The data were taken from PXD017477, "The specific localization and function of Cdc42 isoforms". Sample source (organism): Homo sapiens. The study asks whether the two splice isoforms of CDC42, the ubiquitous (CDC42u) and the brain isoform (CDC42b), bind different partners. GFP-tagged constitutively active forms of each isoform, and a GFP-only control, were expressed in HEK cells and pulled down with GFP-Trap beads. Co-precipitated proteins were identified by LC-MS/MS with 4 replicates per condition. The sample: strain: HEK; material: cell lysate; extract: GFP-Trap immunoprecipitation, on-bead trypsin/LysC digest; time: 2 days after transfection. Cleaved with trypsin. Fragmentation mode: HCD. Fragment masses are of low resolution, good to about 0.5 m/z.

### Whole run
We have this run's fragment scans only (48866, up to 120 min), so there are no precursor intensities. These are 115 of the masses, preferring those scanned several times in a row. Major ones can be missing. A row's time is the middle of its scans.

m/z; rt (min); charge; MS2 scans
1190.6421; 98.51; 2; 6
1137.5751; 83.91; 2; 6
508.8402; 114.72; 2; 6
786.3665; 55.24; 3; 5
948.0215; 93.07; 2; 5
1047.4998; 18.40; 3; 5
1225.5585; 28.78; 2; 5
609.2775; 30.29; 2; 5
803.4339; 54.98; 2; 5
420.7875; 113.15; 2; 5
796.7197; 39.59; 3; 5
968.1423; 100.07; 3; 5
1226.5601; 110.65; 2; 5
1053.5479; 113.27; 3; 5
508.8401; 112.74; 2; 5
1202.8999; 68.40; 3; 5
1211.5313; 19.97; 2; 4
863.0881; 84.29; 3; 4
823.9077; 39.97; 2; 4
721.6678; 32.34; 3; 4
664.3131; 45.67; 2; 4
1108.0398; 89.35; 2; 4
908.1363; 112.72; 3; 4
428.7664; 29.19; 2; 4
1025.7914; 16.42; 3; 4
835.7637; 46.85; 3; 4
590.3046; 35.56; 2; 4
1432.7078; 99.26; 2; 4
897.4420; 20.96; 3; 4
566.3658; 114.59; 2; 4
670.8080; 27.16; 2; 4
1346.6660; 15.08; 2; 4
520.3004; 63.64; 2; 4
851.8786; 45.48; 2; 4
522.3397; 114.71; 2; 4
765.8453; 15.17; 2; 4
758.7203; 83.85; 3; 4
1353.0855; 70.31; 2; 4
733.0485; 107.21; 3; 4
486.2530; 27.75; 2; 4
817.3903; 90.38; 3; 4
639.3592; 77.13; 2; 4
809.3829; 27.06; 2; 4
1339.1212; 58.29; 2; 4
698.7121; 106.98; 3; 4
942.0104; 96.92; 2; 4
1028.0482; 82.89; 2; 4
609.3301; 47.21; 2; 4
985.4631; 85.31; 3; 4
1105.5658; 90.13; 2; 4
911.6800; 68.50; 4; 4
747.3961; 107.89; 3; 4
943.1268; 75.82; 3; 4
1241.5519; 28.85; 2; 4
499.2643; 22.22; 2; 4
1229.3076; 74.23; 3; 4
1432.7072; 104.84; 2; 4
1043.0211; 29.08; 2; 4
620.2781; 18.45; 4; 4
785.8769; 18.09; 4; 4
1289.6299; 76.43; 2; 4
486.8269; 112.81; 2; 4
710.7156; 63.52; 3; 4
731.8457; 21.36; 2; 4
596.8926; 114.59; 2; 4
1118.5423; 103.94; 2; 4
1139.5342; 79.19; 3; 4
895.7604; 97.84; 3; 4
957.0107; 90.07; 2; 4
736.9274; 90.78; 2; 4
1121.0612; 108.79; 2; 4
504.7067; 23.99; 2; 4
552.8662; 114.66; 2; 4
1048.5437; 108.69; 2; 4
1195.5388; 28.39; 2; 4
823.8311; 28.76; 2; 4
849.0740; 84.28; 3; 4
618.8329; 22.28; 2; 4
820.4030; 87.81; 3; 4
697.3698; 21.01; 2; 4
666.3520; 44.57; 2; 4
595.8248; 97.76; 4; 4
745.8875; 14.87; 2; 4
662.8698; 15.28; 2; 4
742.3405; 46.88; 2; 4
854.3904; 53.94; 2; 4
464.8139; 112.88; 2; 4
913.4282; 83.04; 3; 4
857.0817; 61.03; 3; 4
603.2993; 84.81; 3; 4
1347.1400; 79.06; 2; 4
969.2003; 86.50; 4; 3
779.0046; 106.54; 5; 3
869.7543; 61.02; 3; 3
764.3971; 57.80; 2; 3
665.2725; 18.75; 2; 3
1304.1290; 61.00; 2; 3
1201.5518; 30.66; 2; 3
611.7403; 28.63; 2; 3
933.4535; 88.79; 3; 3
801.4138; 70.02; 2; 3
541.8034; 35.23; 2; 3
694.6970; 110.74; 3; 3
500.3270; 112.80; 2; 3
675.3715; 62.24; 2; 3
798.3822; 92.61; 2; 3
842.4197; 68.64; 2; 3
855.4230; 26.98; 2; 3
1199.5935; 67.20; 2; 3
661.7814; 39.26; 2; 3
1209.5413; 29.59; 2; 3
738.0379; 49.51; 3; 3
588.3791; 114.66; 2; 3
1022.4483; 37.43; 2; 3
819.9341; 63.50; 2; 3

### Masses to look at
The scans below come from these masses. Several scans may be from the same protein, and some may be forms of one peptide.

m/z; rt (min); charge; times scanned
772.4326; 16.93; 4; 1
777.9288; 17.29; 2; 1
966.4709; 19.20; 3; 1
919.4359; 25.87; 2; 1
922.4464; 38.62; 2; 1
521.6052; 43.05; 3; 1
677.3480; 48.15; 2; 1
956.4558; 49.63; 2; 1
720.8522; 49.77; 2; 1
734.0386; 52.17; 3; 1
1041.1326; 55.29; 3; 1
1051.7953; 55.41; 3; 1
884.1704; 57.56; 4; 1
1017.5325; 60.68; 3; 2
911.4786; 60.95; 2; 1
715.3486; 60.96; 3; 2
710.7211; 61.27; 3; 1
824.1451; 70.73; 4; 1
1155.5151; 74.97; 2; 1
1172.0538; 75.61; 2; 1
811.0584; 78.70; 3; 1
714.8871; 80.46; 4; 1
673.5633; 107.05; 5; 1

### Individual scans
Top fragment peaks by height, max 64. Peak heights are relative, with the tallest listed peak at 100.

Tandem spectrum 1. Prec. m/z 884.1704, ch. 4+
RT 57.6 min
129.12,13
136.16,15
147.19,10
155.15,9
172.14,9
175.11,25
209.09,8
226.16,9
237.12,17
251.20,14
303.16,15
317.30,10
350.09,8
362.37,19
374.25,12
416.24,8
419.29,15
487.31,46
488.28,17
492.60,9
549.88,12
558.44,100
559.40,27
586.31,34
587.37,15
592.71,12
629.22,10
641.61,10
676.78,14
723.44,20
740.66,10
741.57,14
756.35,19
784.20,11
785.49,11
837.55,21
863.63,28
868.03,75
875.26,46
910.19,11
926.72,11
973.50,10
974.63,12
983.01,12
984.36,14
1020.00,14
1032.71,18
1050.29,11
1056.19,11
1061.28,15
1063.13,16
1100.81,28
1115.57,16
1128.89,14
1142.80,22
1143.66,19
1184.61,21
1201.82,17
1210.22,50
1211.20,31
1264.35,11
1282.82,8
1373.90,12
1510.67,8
Best hit: NGMAIIRPPGHHAQHSLM[+15.9949]DGYCM[+15.9949]FNHVAVAAR
Estimated probability: 90%
From: Protein deacetylase HDAC6 (HDAC6, Q9UBN7)
Peak annotations: {"y(5)": 487.31, "y(6)": 586.31, "y(1)": 175.11, "y(8)": 837.55, "y(7)": 723.44, "y(7) 2+": 362.37, "b(7)": 756.35, "y(5) isotope": 488.28, "y(6) isotope": 587.37, "b(3)": 303.16, "y(8) 2+": 419.29, "imm(Y)": 136.16, "y(9)": 984.36, "b(13) 2+": 676.78, "b(4)": 374.25, "b(18) 2+": 983.01, "y(14) 2+": 785.49, "y(22) 2+": 1264.35, "b(12) 2+": 641.61, "y(3)": 317.30, "b(2)": 172.14, "y(4)": 416.24, "y(4) 2+": 209.09}

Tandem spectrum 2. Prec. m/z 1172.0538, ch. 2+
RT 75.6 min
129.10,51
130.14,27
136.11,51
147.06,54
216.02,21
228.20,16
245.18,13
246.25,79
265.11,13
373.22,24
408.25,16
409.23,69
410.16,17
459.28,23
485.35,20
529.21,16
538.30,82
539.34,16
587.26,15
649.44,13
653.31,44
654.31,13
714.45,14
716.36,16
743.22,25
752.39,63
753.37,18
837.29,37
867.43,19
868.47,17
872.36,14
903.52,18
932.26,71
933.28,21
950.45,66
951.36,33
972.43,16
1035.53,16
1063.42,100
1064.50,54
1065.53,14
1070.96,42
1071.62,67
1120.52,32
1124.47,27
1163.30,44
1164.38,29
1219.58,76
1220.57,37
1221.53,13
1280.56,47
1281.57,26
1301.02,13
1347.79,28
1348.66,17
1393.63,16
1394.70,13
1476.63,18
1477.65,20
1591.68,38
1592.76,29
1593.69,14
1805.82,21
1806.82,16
Best hit: SDYDREALLGVQEDVDEYVK
Estimated probability: 99%
From: Reticulocalbin-2 (RCN2, Q14257)
Peak annotations: {"b(9)": 1063.42, "y(4)": 538.30, "y(2)": 246.25, "b(11)": 1219.58, "y(16) 2+": 932.26, "y(3)": 409.23, "b(8)": 950.45, "y(6)": 752.39, "b(9) isotope": 1064.50, "y(1)": 147.06, "y(1)-H2O": 129.10, "imm(Y)": 136.11, "y(11)": 1280.56, "precursor-H2O 2+": 1163.30, "y(5)": 653.31, "y(18) 2+": 1070.96, "b(14)": 1591.68, "b(11) isotope": 1220.57, "b(7)": 837.29, "b(8) isotope": 951.36, "b(10)": 1120.52, "b(14) isotope": 1592.76, "b(12)": 1347.79, "y(9)": 1124.47, "y(11) isotope": 1281.57, "b(16)": 1805.82, "b(13) isotope": 1477.65, "y(7)": 867.43, "y(6) isotope": 753.37, "b(13)": 1476.63, "b(16) 2+": 903.52, "y(3) isotope": 410.16, "b(12) isotope": 1348.66, "y(2)-H2O": 228.20, "b(16) isotope": 1806.82, "y(12)": 1393.63, "y(4) isotope": 539.34, "a(9)": 1035.53, "y(5) isotope": 654.31, "y(12) isotope": 1394.70}

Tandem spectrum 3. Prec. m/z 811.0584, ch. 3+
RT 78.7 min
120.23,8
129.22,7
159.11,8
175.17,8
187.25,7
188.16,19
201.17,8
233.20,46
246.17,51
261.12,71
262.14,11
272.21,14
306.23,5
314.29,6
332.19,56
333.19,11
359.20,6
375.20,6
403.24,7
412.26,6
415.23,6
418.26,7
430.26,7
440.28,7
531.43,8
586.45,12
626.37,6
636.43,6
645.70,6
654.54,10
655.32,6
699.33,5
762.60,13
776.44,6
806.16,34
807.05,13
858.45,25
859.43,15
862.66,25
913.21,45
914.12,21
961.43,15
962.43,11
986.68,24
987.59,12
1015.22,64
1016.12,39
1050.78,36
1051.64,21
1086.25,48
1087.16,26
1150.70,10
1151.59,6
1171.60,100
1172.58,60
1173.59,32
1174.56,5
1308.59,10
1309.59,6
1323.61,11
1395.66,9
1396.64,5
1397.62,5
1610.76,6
Best hit: MEAAGFTISGASHPICPVMLGDAR
Estimated probability: 90%
From: 2-amino-3-ketobutyrate coenzyme A ligase, mitochondrial (GCAT, O75600)
Peak annotations: {"y(11)": 1171.60, "b(2)": 261.12, "y(20) 2+": 1015.22, "y(11) isotope": 1172.58, "b(3)": 332.19, "y(2)": 246.17, "y(22) 2+": 1086.25, "a(2)": 233.20, "y(18) 2+": 913.21, "y(21) 2+": 1050.78, "y(16) 2+": 806.16, "y(17) 2+": 862.66, "y(8)": 858.45, "y(19) 2+": 986.68, "y(9)": 961.43, "y(8) isotope": 859.43, "y(15) 2+": 762.60, "y(11) 2+": 586.45, "y(9) isotope": 962.43, "y(12)": 1308.59, "y(23) 2+": 1150.70, "y(13)": 1395.66, "imm(F)": 120.23, "y(1)": 175.17, "y(5)": 531.43, "b(4)": 403.24, "y(4)": 418.26, "y(12) isotope": 1309.59, "y(16)": 1610.76, "a(4)": 375.20, "y(13) isotope": 1396.64}

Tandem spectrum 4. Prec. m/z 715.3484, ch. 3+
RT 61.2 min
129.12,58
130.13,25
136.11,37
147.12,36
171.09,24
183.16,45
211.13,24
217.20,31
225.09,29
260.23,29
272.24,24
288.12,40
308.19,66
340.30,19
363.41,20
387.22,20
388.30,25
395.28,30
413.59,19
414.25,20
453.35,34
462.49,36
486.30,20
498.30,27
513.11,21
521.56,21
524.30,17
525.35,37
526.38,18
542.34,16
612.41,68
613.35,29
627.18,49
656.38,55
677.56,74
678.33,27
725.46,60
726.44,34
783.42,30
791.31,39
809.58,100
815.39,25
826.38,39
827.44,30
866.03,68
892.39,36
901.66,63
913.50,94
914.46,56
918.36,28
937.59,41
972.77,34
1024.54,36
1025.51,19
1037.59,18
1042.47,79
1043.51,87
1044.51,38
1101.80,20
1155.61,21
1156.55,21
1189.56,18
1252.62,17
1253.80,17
Best hit: VAHSFNC[+31.9898]TPIEGMLSHQLK
Estimated probability: 40%
From: Proliferation-associated protein 2G4 (PA2G4, Q9UQ80), if the peptide is right
Peak annotations: {"y(8)": 913.50, "y(9)": 1042.47, "y(12) 2+": 677.56, "y(5)": 612.41, "b(3)": 308.19, "y(6)": 725.46, "y(1)-H2O": 129.12, "y(8) isotope": 914.46, "b(6)": 656.38, "y(11) 2+": 627.18, "b(7)": 791.31, "y(4)": 525.35, "y(1)": 147.12, "b(8)": 892.39, "y(6) isotope": 726.44, "b(4)": 395.28, "y(5) isotope": 613.35, "y(2)": 260.23, "y(3)": 388.30, "b(2)": 171.09, "y(10)": 1155.61, "y(6) 2+": 363.41, "b(9)-H2O 2+": 486.30, "y(11)": 1252.62, "b(5)-H2O": 524.30, "y(11) isotope": 1253.80, "b(5)": 542.34}

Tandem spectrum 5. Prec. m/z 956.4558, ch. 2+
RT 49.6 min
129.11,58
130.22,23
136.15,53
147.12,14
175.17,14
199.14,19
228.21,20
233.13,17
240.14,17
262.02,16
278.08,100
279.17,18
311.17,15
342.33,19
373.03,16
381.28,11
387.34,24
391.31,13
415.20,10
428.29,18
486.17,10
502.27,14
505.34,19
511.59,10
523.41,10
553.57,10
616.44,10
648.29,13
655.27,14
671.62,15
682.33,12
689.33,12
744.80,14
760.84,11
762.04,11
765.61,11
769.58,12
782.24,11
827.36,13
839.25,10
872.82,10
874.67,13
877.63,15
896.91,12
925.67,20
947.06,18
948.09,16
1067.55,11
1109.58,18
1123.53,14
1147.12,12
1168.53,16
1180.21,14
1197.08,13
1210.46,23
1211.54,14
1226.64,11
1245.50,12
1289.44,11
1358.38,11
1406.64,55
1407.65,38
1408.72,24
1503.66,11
Best hit: YNINPVSMDICKQEEK selected as M+1
Estimated probability: 90%
From: Alpha-aminoadipic semialdehyde synthase, mitochondrial (AASS, Q9UDR5)
Peak annotations: {"b(2)": 278.08, "y(1)-H2O": 129.11, "y(12)": 1406.64, "y(12) isotope": 1407.65, "y(10)": 1210.46, "b(4)": 505.34, "precursor-H2O 2+": 947.06, "b(3)-H2O": 373.03, "y(7)": 877.63, "y(1)": 147.12, "y(11) 2+": 655.27, "y(10) isotope": 1211.54, "y(9)": 1123.53, "y(15) 2+": 874.67, "b(3)": 391.31, "y(13)-NH3": 1503.66, "y(13) 2+": 760.84}

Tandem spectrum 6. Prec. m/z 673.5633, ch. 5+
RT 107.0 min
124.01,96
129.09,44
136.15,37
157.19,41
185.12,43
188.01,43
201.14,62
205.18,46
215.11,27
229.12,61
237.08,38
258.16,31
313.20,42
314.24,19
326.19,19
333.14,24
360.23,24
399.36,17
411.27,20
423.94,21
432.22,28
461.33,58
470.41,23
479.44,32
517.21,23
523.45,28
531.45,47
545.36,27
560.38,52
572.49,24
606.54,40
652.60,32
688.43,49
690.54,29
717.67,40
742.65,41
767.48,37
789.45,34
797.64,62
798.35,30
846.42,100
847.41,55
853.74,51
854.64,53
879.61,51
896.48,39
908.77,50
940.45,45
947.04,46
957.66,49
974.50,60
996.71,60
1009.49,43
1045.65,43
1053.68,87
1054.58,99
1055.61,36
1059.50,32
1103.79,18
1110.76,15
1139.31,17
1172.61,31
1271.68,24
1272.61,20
Best hit: IDLGVHVDGFIANVAHTFVVDVAQGTQVTGRK
Estimated probability: 90%
From: Proliferation-associated protein 2G4 (PA2G4, Q9UQ80)
Peak annotations: {"y(8)": 846.42, "b(23) 3+": 797.64, "a(2)": 201.14, "b(2)": 229.12, "y(9)": 974.50, "y(4)": 461.33, "y(8) isotope": 847.41, "y(5)": 560.38, "y(16) 2+": 853.74, "y(6)": 688.43, "y(18) 2+": 957.66, "y(1)-H2O": 129.09, "y(10)": 1045.65, "y(7)": 789.45, "y(10) 2+": 523.45, "y(3)": 360.23, "a(5)": 470.41, "y(8) 2+": 423.94, "b(4)": 399.36, "b(21) 2+": 1110.76}

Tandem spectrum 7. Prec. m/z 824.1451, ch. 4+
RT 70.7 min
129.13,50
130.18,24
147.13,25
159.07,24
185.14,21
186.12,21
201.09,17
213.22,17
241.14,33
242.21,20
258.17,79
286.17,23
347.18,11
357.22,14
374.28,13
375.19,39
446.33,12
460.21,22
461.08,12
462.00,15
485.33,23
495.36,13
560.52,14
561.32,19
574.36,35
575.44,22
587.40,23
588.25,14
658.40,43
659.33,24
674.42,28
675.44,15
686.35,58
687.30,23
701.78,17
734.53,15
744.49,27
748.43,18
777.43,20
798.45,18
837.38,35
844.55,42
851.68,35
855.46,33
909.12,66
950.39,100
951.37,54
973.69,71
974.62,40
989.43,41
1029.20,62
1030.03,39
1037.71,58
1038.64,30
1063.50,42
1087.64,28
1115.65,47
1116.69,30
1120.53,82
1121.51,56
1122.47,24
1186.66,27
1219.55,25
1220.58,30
Best hit: SDYDREALLGVQEDVDEYVKLGHEEQQK selected as M+1
Estimated probability: 90%
From: Reticulocalbin-2 (RCN2, Q14257)
Peak annotations: {"b(8)": 950.39, "b(10)": 1120.53, "y(16) 2+": 973.69, "y(15) 2+": 909.12, "y(17) 2+": 1037.71, "b(10) isotope": 1121.51, "b(8) isotope": 951.37, "y(1)-H2O": 129.13, "y(19) 2+": 1115.65, "b(9)": 1063.50, "y(14) 2+": 851.68, "b(7)": 837.38, "y(7)": 855.46, "b(12) 2+": 674.42, "b(11) or b(21) 2+": 1219.55, "y(1)": 147.13, "b(2)-H2O": 185.14, "y(6)": 798.45}

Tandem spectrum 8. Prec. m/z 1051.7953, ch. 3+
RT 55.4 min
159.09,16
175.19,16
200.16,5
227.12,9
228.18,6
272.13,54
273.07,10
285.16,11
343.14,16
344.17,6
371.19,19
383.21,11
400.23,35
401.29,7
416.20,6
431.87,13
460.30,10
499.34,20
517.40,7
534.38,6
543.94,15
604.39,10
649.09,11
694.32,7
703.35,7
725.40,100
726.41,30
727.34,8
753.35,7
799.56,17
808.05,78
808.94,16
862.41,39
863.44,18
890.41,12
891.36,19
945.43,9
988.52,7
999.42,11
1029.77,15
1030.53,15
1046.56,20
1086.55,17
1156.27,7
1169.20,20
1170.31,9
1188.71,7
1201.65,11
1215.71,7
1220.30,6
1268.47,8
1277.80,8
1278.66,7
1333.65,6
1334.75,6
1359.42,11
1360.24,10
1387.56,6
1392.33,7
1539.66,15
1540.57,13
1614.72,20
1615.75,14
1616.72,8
Best hit: TGLVYDQNM[+15.9949]M[+15.9949]NHCNLWDSHHPEVPQR
Estimated probability: 90%
From: Protein deacetylase HDAC6 (HDAC6, Q9UBN7)
Peak annotations: {"y(6)": 725.40, "y(13) 2+": 808.05, "b(3)": 272.13, "y(7)": 862.41, "y(3)": 400.23, "y(6) isotope": 726.41, "y(4)": 499.34, "y(13)": 1614.72, "b(4)": 371.19, "b(8)": 891.36, "y(9)": 1086.55, "y(1)": 175.19, "b(13)": 1539.66, "y(9) 2+": 543.94, "y(13) isotope": 1615.75, "y(7) 2+": 431.87, "b(13) isotope": 1540.57, "y(10)": 1201.65, "y(3)-NH3": 383.21, "y(8)": 999.42, "y(2)-H2O": 285.16, "y(3) isotope": 401.29, "y(22) 2+": 1392.33, "y(11) 2+": 694.32, "b(5)": 534.38, "y(11)": 1387.56}

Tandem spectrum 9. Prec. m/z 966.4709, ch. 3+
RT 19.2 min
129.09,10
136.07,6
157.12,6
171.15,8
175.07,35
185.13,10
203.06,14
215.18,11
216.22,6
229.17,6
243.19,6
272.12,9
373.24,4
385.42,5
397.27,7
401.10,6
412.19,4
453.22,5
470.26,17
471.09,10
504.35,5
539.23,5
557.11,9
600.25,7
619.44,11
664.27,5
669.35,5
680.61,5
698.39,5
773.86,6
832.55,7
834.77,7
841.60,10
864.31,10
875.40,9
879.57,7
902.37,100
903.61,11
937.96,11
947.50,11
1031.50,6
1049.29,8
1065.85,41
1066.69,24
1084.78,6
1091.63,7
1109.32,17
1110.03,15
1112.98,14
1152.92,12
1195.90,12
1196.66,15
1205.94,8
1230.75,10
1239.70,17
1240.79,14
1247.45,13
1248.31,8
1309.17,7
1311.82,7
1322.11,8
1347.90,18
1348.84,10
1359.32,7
Best hit: TTSESSSSPSASLKGPTSQESQLNAMKR selected as M+1
Estimated probability: 99%
From: Integrator complex subunit 12 (INTS12, Q96CB8)
Peak annotations: {"y(20) 2+": 1065.85, "y(1)": 175.07, "y(26) 2+": 1347.90, "y(24) 2+": 1239.70, "b(12) or y(21) 2+": 1109.32, "b(2)": 203.06, "y(22) 2+": 1152.92, "y(8)": 947.50, "y(5)": 619.44, "y(17) 2+": 937.96, "b(2)-H2O": 185.13, "b(9)": 864.31, "y(24)-H2O 2+": 1230.75, "b(3)-H2O": 272.12, "y(14) 2+": 773.86, "b(4)-H2O": 401.10, "y(1)-H2O": 157.12}

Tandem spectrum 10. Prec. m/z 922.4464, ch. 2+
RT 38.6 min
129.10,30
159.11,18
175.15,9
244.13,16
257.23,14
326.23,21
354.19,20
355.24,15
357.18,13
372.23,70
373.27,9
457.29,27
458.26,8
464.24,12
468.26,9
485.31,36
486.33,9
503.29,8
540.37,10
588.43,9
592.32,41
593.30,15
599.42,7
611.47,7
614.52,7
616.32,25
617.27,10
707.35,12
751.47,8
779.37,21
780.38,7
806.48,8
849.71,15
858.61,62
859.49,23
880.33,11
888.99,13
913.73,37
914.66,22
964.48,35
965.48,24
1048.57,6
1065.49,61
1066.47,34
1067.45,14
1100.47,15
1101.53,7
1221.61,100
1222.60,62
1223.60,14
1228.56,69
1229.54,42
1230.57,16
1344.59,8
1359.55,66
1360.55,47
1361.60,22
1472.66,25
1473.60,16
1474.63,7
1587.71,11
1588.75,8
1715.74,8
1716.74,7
Best hit: KGADIMYTGTVDCWRK
Estimated probability: 90%
From: ADP/ATP translocase 3 (SLC25A6, P12236) (or a close relative)
Peak annotations: {"b(4)": 372.23, "y(10)": 1228.56, "y(11)": 1359.55, "y(15) 2+": 858.61, "y(9)": 1065.49, "y(11) isotope": 1360.55, "y(10) isotope": 1229.54, "y(4)": 592.32, "precursor-H2O 2+": 913.73, "b(5)": 485.31, "y(8)": 964.48, "y(9) isotope": 1066.47, "y(1)-H2O": 129.10, "a(5)": 457.29, "y(12)": 1472.66, "b(6)": 616.32, "y(8) isotope": 965.48, "b(7)": 779.37, "b(4)-H2O": 354.19, "imm(W)": 159.11, "y(12) isotope": 1473.60, "y(4) isotope": 593.30, "b(3)": 257.23, "y(5)": 707.35, "b(8)": 880.33, "y(13)": 1587.71, "b(6) isotope": 617.27, "b(5)-NH3": 468.26, "b(4) isotope": 373.27, "b(5) isotope": 486.33, "a(6)": 588.43, "y(6)": 806.48, "y(15)": 1715.74, "a(7)": 751.47, "y(13) isotope": 1588.75, "y(15) isotope": 1716.74, "b(6)-NH3": 599.42, "b(7) isotope": 780.38, "y(9)-NH3": 1048.57}

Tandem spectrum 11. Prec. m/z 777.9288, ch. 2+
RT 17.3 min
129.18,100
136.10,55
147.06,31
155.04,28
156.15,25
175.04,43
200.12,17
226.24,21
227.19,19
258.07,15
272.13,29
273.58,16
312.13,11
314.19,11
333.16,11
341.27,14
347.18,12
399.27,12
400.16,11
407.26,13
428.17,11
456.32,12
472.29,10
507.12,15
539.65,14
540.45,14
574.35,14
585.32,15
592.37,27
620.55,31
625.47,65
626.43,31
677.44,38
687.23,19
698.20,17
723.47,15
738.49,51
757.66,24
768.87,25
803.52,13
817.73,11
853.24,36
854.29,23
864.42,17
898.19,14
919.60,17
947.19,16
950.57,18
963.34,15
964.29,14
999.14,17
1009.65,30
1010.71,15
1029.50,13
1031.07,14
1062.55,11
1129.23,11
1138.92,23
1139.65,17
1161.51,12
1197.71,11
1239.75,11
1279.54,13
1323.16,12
Best hit: SDITEGVDIPKKPR
Estimated probability: 99%
From: Integrator complex subunit 12 (INTS12, Q96CB8)
Peak annotations: {"y(5)": 625.47, "y(6)": 738.49, "y(1) or a(2)": 175.04, "y(7)": 853.24, "y(11) 2+": 620.55, "y(5) isotope": 626.43, "y(9)": 1009.65, "y(2)": 272.13, "precursor-H2O 2+": 768.87, "y(7) isotope": 854.29, "y(9) isotope": 1010.71, "b(6)-H2O": 585.32, "b(4)-H2O": 399.27, "y(11)": 1239.75}

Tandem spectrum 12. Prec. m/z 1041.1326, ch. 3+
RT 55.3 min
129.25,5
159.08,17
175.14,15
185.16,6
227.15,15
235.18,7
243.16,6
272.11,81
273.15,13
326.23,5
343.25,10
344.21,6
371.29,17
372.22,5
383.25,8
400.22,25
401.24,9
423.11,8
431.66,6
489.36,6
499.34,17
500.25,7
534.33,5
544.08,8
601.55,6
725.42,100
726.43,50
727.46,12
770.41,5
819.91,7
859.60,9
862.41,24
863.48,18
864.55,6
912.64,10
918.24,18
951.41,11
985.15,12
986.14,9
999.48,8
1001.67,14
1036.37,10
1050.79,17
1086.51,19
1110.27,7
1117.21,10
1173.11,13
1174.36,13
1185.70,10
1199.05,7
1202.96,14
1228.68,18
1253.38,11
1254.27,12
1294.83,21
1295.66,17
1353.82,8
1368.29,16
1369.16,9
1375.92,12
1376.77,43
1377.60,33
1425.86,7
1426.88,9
Compared with scan 8, this peptide measures about 31.99 Da lighter. Recurring here: that scan's y(1), y(3), y(4), y(6), y(7), y(7) 2+, y(8) and y(9). Moved by the same mass, divided by the ion's charge: scan 8's y(22) 2+ to 1375.92.
Best hit: TGLVYDQNMMNHCNLWDSHHPEVPQR
Estimated probability: 90%
From: Protein deacetylase HDAC6 (HDAC6, Q9UBN7)
Peak annotations: {"y(6)": 725.42, "b(3)": 272.11, "y(6) isotope": 726.43, "y(3)": 400.22, "y(7)": 862.41, "y(21) 2+": 1294.83, "y(9)": 1086.51, "y(4)": 499.34, "b(4)": 371.29, "y(17) 2+": 1050.79, "y(1)": 175.14, "y(19) 2+": 1173.11, "y(16) 2+": 985.15, "y(22) 2+": 1375.92, "a(4)": 343.25, "y(14) 2+": 859.60, "y(3) isotope": 401.24, "y(3)-NH3": 383.25, "y(8)": 999.48, "b(20) 2+": 1199.05, "y(23) 2+": 1425.86, "y(7) 2+": 431.66, "y(10) 2+": 601.55, "b(4) isotope": 372.22, "b(5)": 534.33}

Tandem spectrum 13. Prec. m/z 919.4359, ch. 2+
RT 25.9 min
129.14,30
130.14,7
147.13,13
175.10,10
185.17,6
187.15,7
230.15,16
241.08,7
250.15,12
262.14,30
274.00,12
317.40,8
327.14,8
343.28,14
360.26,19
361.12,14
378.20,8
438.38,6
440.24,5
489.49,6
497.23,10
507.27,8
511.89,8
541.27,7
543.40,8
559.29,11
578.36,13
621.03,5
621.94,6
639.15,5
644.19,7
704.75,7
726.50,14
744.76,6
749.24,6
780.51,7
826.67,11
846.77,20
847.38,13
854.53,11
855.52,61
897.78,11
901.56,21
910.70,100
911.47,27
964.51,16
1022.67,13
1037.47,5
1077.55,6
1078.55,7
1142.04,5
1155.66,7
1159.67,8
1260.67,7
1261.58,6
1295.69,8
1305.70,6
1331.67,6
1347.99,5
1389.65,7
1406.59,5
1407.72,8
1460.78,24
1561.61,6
Best hit: EGSASTEVLRTEAEQCK
Estimated probability: 90%
From: U5 small nuclear ribonucleoprotein 200 kDa helicase (SNRNP200, O75643)
Peak annotations: {"precursor-H2O 2+": 910.70, "y(1)-H2O": 129.14, "b(14)": 1460.78, "y(3)-H2O": 360.26, "y(8)": 964.51, "y(5)": 578.36, "y(1)": 147.13, "y(2)": 250.15, "b(3)": 274.00, "y(15) 2+": 826.67, "y(4)": 507.27, "b(4)-H2O": 327.14, "y(10)-NH3": 1159.67, "y(3)": 378.20, "b(2)": 187.15, "y(12)-NH3": 1389.65, "b(7)-H2O": 644.19, "b(12)": 1260.67, "y(9)": 1077.55, "y(11)": 1305.70, "b(12) isotope": 1261.58, "b(13)": 1331.67, "y(12)": 1406.59}

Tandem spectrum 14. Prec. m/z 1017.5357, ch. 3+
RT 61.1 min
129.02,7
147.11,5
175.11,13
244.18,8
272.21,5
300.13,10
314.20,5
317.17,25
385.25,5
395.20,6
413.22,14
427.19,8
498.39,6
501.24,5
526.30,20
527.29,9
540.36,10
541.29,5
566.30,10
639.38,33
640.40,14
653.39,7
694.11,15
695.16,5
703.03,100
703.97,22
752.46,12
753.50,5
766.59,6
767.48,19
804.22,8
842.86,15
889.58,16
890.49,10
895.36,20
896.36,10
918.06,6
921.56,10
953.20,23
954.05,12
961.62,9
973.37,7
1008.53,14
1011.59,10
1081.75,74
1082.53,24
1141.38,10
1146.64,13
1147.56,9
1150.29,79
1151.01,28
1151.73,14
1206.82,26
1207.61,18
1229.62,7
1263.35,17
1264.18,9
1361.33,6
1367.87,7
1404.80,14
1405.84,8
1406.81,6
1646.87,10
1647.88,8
Best hit: VAELLLLHGAEPNCADPATLTRPVHDAAR
Estimated probability: 90%
From: Cyclin-dependent kinase inhibitor 2A (CDKN2A, P42771) (or a close relative)
Peak annotations: {"y(22) 2+": 1150.29, "y(21) 2+": 1081.75, "b(6)": 639.38, "y(23) 2+": 1206.82, "y(3)": 317.17, "y(18) 2+": 953.20, "b(5)": 526.30, "y(24) 2+": 1263.35, "b(8)": 889.58, "b(4)": 413.22, "y(19)-H2O 2+": 1008.53, "b(6) isotope": 640.40, "y(13)": 1404.80, "b(11)": 1146.64, "y(1)": 175.11, "b(7)": 752.46, "b(3)": 300.13, "precursor-H2O 3+": 1011.59, "b(16)": 1646.87, "b(8) isotope": 890.49, "y(8)": 921.56, "b(5) isotope": 527.29, "b(11) isotope": 1147.56, "y(13) isotope": 1405.84, "b(16) isotope": 1647.88, "y(26) 3+": 918.06, "b(4)-H2O": 395.20, "b(15) 2+": 766.59, "a(5)": 498.39, "b(7) isotope": 753.50, "a(3)": 272.21, "a(4)": 385.25}

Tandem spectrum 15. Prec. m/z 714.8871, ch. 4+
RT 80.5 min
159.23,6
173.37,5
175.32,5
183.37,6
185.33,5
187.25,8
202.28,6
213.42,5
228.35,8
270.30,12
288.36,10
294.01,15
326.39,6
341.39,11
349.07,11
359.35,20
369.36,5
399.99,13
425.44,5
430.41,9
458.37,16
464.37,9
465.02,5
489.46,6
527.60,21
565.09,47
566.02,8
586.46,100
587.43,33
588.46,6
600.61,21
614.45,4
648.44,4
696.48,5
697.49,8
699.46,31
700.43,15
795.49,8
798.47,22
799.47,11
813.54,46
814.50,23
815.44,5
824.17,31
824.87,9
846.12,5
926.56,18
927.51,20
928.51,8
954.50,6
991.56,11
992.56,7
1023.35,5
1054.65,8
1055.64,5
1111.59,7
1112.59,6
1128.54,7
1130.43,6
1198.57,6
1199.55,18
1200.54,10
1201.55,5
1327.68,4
Best hit: unknown

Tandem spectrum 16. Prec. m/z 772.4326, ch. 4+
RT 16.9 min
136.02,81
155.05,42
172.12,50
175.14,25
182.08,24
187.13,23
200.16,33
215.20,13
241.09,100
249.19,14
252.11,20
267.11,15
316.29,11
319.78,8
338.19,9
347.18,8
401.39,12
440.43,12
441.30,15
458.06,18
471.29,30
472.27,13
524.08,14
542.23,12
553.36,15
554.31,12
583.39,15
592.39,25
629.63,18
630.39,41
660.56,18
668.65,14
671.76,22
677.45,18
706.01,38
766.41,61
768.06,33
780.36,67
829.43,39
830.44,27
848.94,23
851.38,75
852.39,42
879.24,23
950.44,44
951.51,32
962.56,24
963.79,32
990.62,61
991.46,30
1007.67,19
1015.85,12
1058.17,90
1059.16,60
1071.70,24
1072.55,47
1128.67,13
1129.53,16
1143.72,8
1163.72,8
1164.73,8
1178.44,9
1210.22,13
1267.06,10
Best hit: AKALGATDCLNPRDLHKPIQEVIIELTK
Estimated probability: 90%
From: All-trans-retinol dehydrogenase [NAD(+)] ADH4 (ADH4, P08319)
Peak annotations: {"b(3) 2+": 136.02, "a(2)": 172.12, "y(9)": 1072.55, "y(12) 2+": 706.01, "precursor-H2O 4+": 768.06, "b(2)": 200.16, "b(2)-H2O": 182.08, "b(5)": 441.30, "y(19) 2+": 1128.67}

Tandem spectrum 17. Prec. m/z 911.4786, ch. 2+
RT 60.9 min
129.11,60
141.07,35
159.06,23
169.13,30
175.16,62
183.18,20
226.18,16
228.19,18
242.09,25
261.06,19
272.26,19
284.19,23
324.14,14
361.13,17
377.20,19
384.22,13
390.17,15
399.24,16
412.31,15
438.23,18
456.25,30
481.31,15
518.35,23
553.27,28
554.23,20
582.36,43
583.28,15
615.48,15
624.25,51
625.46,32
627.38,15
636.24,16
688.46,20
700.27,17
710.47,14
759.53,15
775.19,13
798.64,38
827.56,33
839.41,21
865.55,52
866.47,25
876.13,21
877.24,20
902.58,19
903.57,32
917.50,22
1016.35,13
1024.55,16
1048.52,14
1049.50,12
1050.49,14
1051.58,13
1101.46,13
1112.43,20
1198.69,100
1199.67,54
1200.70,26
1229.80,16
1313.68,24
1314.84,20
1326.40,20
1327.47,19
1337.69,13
Best hit: APGPWDPLASAAGLKEGGK
Estimated probability: 99%
From: DnaJ homolog subfamily B member 6 (DNAJB6, O75190)
Peak annotations: {"y(13)": 1198.69, "y(1)-H2O": 129.11, "y(13) isotope": 1199.67, "b(6)": 624.25, "a(2)": 141.07, "y(17) 2+": 827.56, "b(2)": 169.13, "y(14)": 1313.68, "imm(W)": 159.06, "y(5)": 518.35, "y(10)": 917.50, "y(18) 2+": 876.13, "y(7)": 688.46, "y(14) isotope": 1314.84, "y(3)": 261.06, "precursor-H2O 2+": 902.58, "b(3)": 226.18, "a(5)": 481.31, "y(8)": 759.53, "y(4)": 390.17}

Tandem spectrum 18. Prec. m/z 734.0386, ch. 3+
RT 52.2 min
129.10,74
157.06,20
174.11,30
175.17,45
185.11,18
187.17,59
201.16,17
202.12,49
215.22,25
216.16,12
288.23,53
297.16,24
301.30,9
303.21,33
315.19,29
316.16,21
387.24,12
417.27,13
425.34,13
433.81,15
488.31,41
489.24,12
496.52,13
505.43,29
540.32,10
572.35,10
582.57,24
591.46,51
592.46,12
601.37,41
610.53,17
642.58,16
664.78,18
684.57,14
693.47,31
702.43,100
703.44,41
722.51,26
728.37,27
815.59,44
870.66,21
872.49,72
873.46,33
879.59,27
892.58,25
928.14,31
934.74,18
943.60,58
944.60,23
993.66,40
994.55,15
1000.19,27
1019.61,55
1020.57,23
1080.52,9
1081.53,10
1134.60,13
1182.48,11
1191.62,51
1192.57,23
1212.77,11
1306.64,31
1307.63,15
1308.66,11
Best hit: NSLKEANHDGDFGITLAELR
Estimated probability: 99%
From: Plasma membrane calcium-transporting ATPase 1 (ATP2B1, P20020)
Peak annotations: {"y(6)": 702.43, "y(8)": 872.49, "y(17) 2+": 943.60, "y(9)": 1019.61, "y(2)": 288.23, "y(11)": 1191.62, "b(11) 2+": 591.46, "b(2)": 202.12, "y(1)": 175.17, "y(7)": 815.59, "y(5)": 601.37, "y(6) isotope": 703.44, "y(4)": 488.31, "y(8) isotope": 873.46, "y(12)": 1306.64, "b(13) 2+": 693.47, "a(2)": 174.11, "b(9) 2+": 505.43, "b(3)": 315.19, "precursor-H2O 3+": 728.37, "y(16) 2+": 879.59, "y(18) 2+": 1000.19, "y(13) 2+": 722.51, "b(17) 2+": 892.58, "b(3)-H2O": 297.16, "y(9) isotope": 1020.57, "y(11) isotope": 1192.57, "y(16)-H2O 2+": 870.66, "y(1)-H2O": 157.06, "b(2)-NH3": 185.11, "b(12) 2+": 664.78, "y(12) isotope": 1307.63, "y(10)": 1134.60, "y(3)": 417.27, "b(4)-H2O": 425.34, "y(4) isotope": 489.24, "b(5)": 572.35, "y(5) 2+": 301.30}

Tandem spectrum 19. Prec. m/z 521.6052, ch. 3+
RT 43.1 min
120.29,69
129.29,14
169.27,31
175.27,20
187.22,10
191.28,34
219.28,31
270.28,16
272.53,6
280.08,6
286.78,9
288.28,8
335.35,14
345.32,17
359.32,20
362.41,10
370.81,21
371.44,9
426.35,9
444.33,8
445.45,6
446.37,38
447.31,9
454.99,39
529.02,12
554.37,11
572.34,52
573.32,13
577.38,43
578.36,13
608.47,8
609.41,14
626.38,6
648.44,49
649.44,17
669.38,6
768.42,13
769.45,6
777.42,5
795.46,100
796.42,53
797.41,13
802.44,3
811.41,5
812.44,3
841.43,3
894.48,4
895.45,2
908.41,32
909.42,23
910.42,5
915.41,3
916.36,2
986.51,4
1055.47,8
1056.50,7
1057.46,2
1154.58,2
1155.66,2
Best hit: GEKEQPVFAMTGLR
Estimated probability: 99%
From: Acylglycerol kinase, mitochondrial (AGK, Q53H12)
Peak annotations: {"y(7)": 795.46, "imm(F)": 120.29, "y(7) isotope": 796.42, "b(5)": 572.34, "y(6)": 648.44, "y(5)": 577.38, "y(4)": 446.37, "y(1)": 175.27, "y(3)": 345.32, "y(6) isotope": 649.44, "y(2)-H2O": 270.28, "b(6) 2+": 335.35, "y(5) isotope": 578.36, "b(5) isotope": 573.32, "b(7)": 768.42, "b(5)-H2O": 554.37, "b(2)": 187.22, "b(4)-H2O": 426.35, "y(4) isotope": 447.31, "b(5) 2+": 286.78, "y(2)": 288.28, "b(4)": 444.33, "b(6)": 669.38, "b(7) isotope": 769.45, "y(7)-H2O": 777.42, "y(8)": 894.48, "b(9)": 986.51, "b(8)": 915.41, "y(8) isotope": 895.45, "b(8) isotope": 916.36}

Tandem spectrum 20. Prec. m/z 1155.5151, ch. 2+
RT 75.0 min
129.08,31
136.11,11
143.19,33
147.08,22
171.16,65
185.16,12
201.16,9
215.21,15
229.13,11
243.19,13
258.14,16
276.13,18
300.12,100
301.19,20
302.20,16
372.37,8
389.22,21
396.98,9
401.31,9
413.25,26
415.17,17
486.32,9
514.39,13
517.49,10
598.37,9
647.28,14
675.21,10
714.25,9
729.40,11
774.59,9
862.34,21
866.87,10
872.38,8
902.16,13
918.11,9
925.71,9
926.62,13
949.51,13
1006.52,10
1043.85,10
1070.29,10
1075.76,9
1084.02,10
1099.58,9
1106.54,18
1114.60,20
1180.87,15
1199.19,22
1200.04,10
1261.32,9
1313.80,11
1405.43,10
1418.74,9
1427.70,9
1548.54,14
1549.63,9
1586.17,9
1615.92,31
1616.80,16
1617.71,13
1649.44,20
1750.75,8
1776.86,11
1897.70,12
Best hit: no peptide assigned

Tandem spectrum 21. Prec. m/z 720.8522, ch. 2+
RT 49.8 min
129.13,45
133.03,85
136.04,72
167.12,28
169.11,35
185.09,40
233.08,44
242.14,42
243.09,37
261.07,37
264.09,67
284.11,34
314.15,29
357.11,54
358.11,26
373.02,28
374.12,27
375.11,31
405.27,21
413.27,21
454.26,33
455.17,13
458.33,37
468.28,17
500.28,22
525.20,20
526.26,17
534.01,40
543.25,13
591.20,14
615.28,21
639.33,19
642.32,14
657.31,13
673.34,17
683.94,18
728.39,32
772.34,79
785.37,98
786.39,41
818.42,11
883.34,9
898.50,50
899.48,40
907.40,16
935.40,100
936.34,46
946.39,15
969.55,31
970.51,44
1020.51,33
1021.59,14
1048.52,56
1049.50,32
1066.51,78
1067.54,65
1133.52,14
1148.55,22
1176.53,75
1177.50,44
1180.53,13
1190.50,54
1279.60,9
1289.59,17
Best hit: EMNPALGIDCLHK
Estimated probability: 90%
From: T-complex protein 1 subunit epsilon (CCT5, P48643)
Peak annotations: {"y(7)": 785.37, "y(10)": 1066.51, "y(10) isotope": 1067.54, "b(3)-H2O": 357.11, "y(8)": 898.50, "y(1)-H2O": 129.13, "a(2)": 233.08, "y(7) isotope": 786.39, "y(10) 2+": 534.01, "b(2)": 261.07, "y(2)": 284.11, "y(6)": 728.39, "b(3)": 375.11, "y(9)": 969.55, "y(4)": 500.28, "y(5)": 615.28, "b(5)-H2O": 525.20, "b(6)-NH3": 639.33, "y(11) 2+": 591.20, "b(5)": 543.25, "y(11)": 1180.53}

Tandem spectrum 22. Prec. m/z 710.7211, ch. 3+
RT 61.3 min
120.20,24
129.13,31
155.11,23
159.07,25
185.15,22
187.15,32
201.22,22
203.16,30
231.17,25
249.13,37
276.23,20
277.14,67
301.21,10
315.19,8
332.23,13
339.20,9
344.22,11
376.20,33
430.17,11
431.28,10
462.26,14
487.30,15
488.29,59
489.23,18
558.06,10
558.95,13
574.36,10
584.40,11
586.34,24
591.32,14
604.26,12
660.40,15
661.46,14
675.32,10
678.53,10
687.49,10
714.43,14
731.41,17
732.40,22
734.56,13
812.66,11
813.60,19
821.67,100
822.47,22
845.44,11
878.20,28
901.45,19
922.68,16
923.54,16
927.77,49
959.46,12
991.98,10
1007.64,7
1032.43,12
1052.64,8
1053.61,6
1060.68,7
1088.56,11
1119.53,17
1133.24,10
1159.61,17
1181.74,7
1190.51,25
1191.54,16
Best hit: FEVIPQSIRLEDLKADEK
Estimated probability: 99%
From: Transmembrane 9 superfamily member 4 (TM9SF4, Q92544)
Peak annotations: {"y(14) 2+": 821.67, "b(2)": 277.14, "y(16) 2+": 927.77, "a(2)": 249.13, "b(3)": 376.20, "y(1)-H2O": 129.13, "y(15) 2+": 878.20, "b(5)": 586.34, "y(2)": 276.23, "y(4)": 462.26, "b(6) or b(12) 2+": 714.43, "y(17) 2+": 991.98, "b(9)-H2O": 1052.64, "y(9)": 1060.68}

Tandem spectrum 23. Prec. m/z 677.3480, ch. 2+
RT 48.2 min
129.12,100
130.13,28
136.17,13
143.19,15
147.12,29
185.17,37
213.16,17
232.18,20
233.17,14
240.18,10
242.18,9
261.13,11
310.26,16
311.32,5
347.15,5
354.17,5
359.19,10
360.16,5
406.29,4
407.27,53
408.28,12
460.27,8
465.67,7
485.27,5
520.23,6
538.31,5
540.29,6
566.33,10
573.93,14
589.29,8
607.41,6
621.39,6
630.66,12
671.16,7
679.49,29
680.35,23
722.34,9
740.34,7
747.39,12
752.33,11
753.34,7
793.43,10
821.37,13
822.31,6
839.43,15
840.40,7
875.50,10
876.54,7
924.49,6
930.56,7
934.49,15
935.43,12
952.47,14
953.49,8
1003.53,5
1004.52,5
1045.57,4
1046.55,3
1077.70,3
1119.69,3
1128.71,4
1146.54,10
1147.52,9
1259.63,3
Best hit: unidentified

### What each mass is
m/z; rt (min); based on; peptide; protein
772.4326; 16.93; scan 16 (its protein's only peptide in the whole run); AKALGATDCLNPRDLHKPIQEVIIELTK; ADH4 (rests on one peptide)
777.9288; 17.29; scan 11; SDITEGVDIPKKPR; INTS12
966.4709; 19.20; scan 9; TTSESSSSPSASLKGPTSQESQLNAMKR selected as M+1; INTS12
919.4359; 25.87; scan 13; EGSASTEVLRTEAEQCK; SNRNP200
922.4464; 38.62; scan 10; KGADIMYTGTVDCWRK; SLC25A6 (or a close relative)
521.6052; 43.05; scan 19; GEKEQPVFAMTGLR; AGK
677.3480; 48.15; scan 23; not assigned; -
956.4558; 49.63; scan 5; YNINPVSMDICKQEEK selected as M+1; AASS
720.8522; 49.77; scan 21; EMNPALGIDCLHK; CCT5
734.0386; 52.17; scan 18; NSLKEANHDGDFGITLAELR; ATP2B1
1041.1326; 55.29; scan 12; TGLVYDQNMMNHCNLWDSHHPEVPQR; HDAC6
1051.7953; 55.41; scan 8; TGLVYDQNM[+15.9949]M[+15.9949]NHCNLWDSHHPEVPQR; HDAC6
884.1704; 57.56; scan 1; NGMAIIRPPGHHAQHSLM[+15.9949]DGYCM[+15.9949]FNHVAVAAR; HDAC6
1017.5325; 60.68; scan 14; VAELLLLHGAEPNCADPATLTRPVHDAAR; CDKN2A (or a close relative)
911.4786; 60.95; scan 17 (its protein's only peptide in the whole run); APGPWDPLASAAGLKEGGK; DNAJB6 (rests on one peptide)
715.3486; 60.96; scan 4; VAHSFNC[+31.9898]TPIEGMLSHQLK (only a guess); PA2G4, if the peptide is right
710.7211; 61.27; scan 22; FEVIPQSIRLEDLKADEK; TM9SF4
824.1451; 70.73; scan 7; SDYDREALLGVQEDVDEYVKLGHEEQQK selected as M+1; RCN2
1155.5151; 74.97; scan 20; not assigned; -
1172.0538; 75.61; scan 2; SDYDREALLGVQEDVDEYVK; RCN2
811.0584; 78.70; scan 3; MEAAGFTISGASHPICPVMLGDAR; GCAT
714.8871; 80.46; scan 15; not assigned; -
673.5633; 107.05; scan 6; IDLGVHVDGFIANVAHTFVVDVAQGTQVTGRK; PA2G4

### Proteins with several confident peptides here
- Scans 1, 8 and 12: 2 peptides of Protein deacetylase HDAC6 (HDAC6, Q9UBN7). These scans cover residues 205-236 and 481-506 of its 1215 residues.
- Scans 2 and 7: 2 peptides of Reticulocalbin-2 (RCN2, Q14257). These scans cover residues 37-64 of its 317 residues.
- Scans 9 and 11: 2 peptides of Integrator complex subunit 12 (INTS12, Q96CB8). These scans cover residues 106-119 and 420-447 of its 462 residues.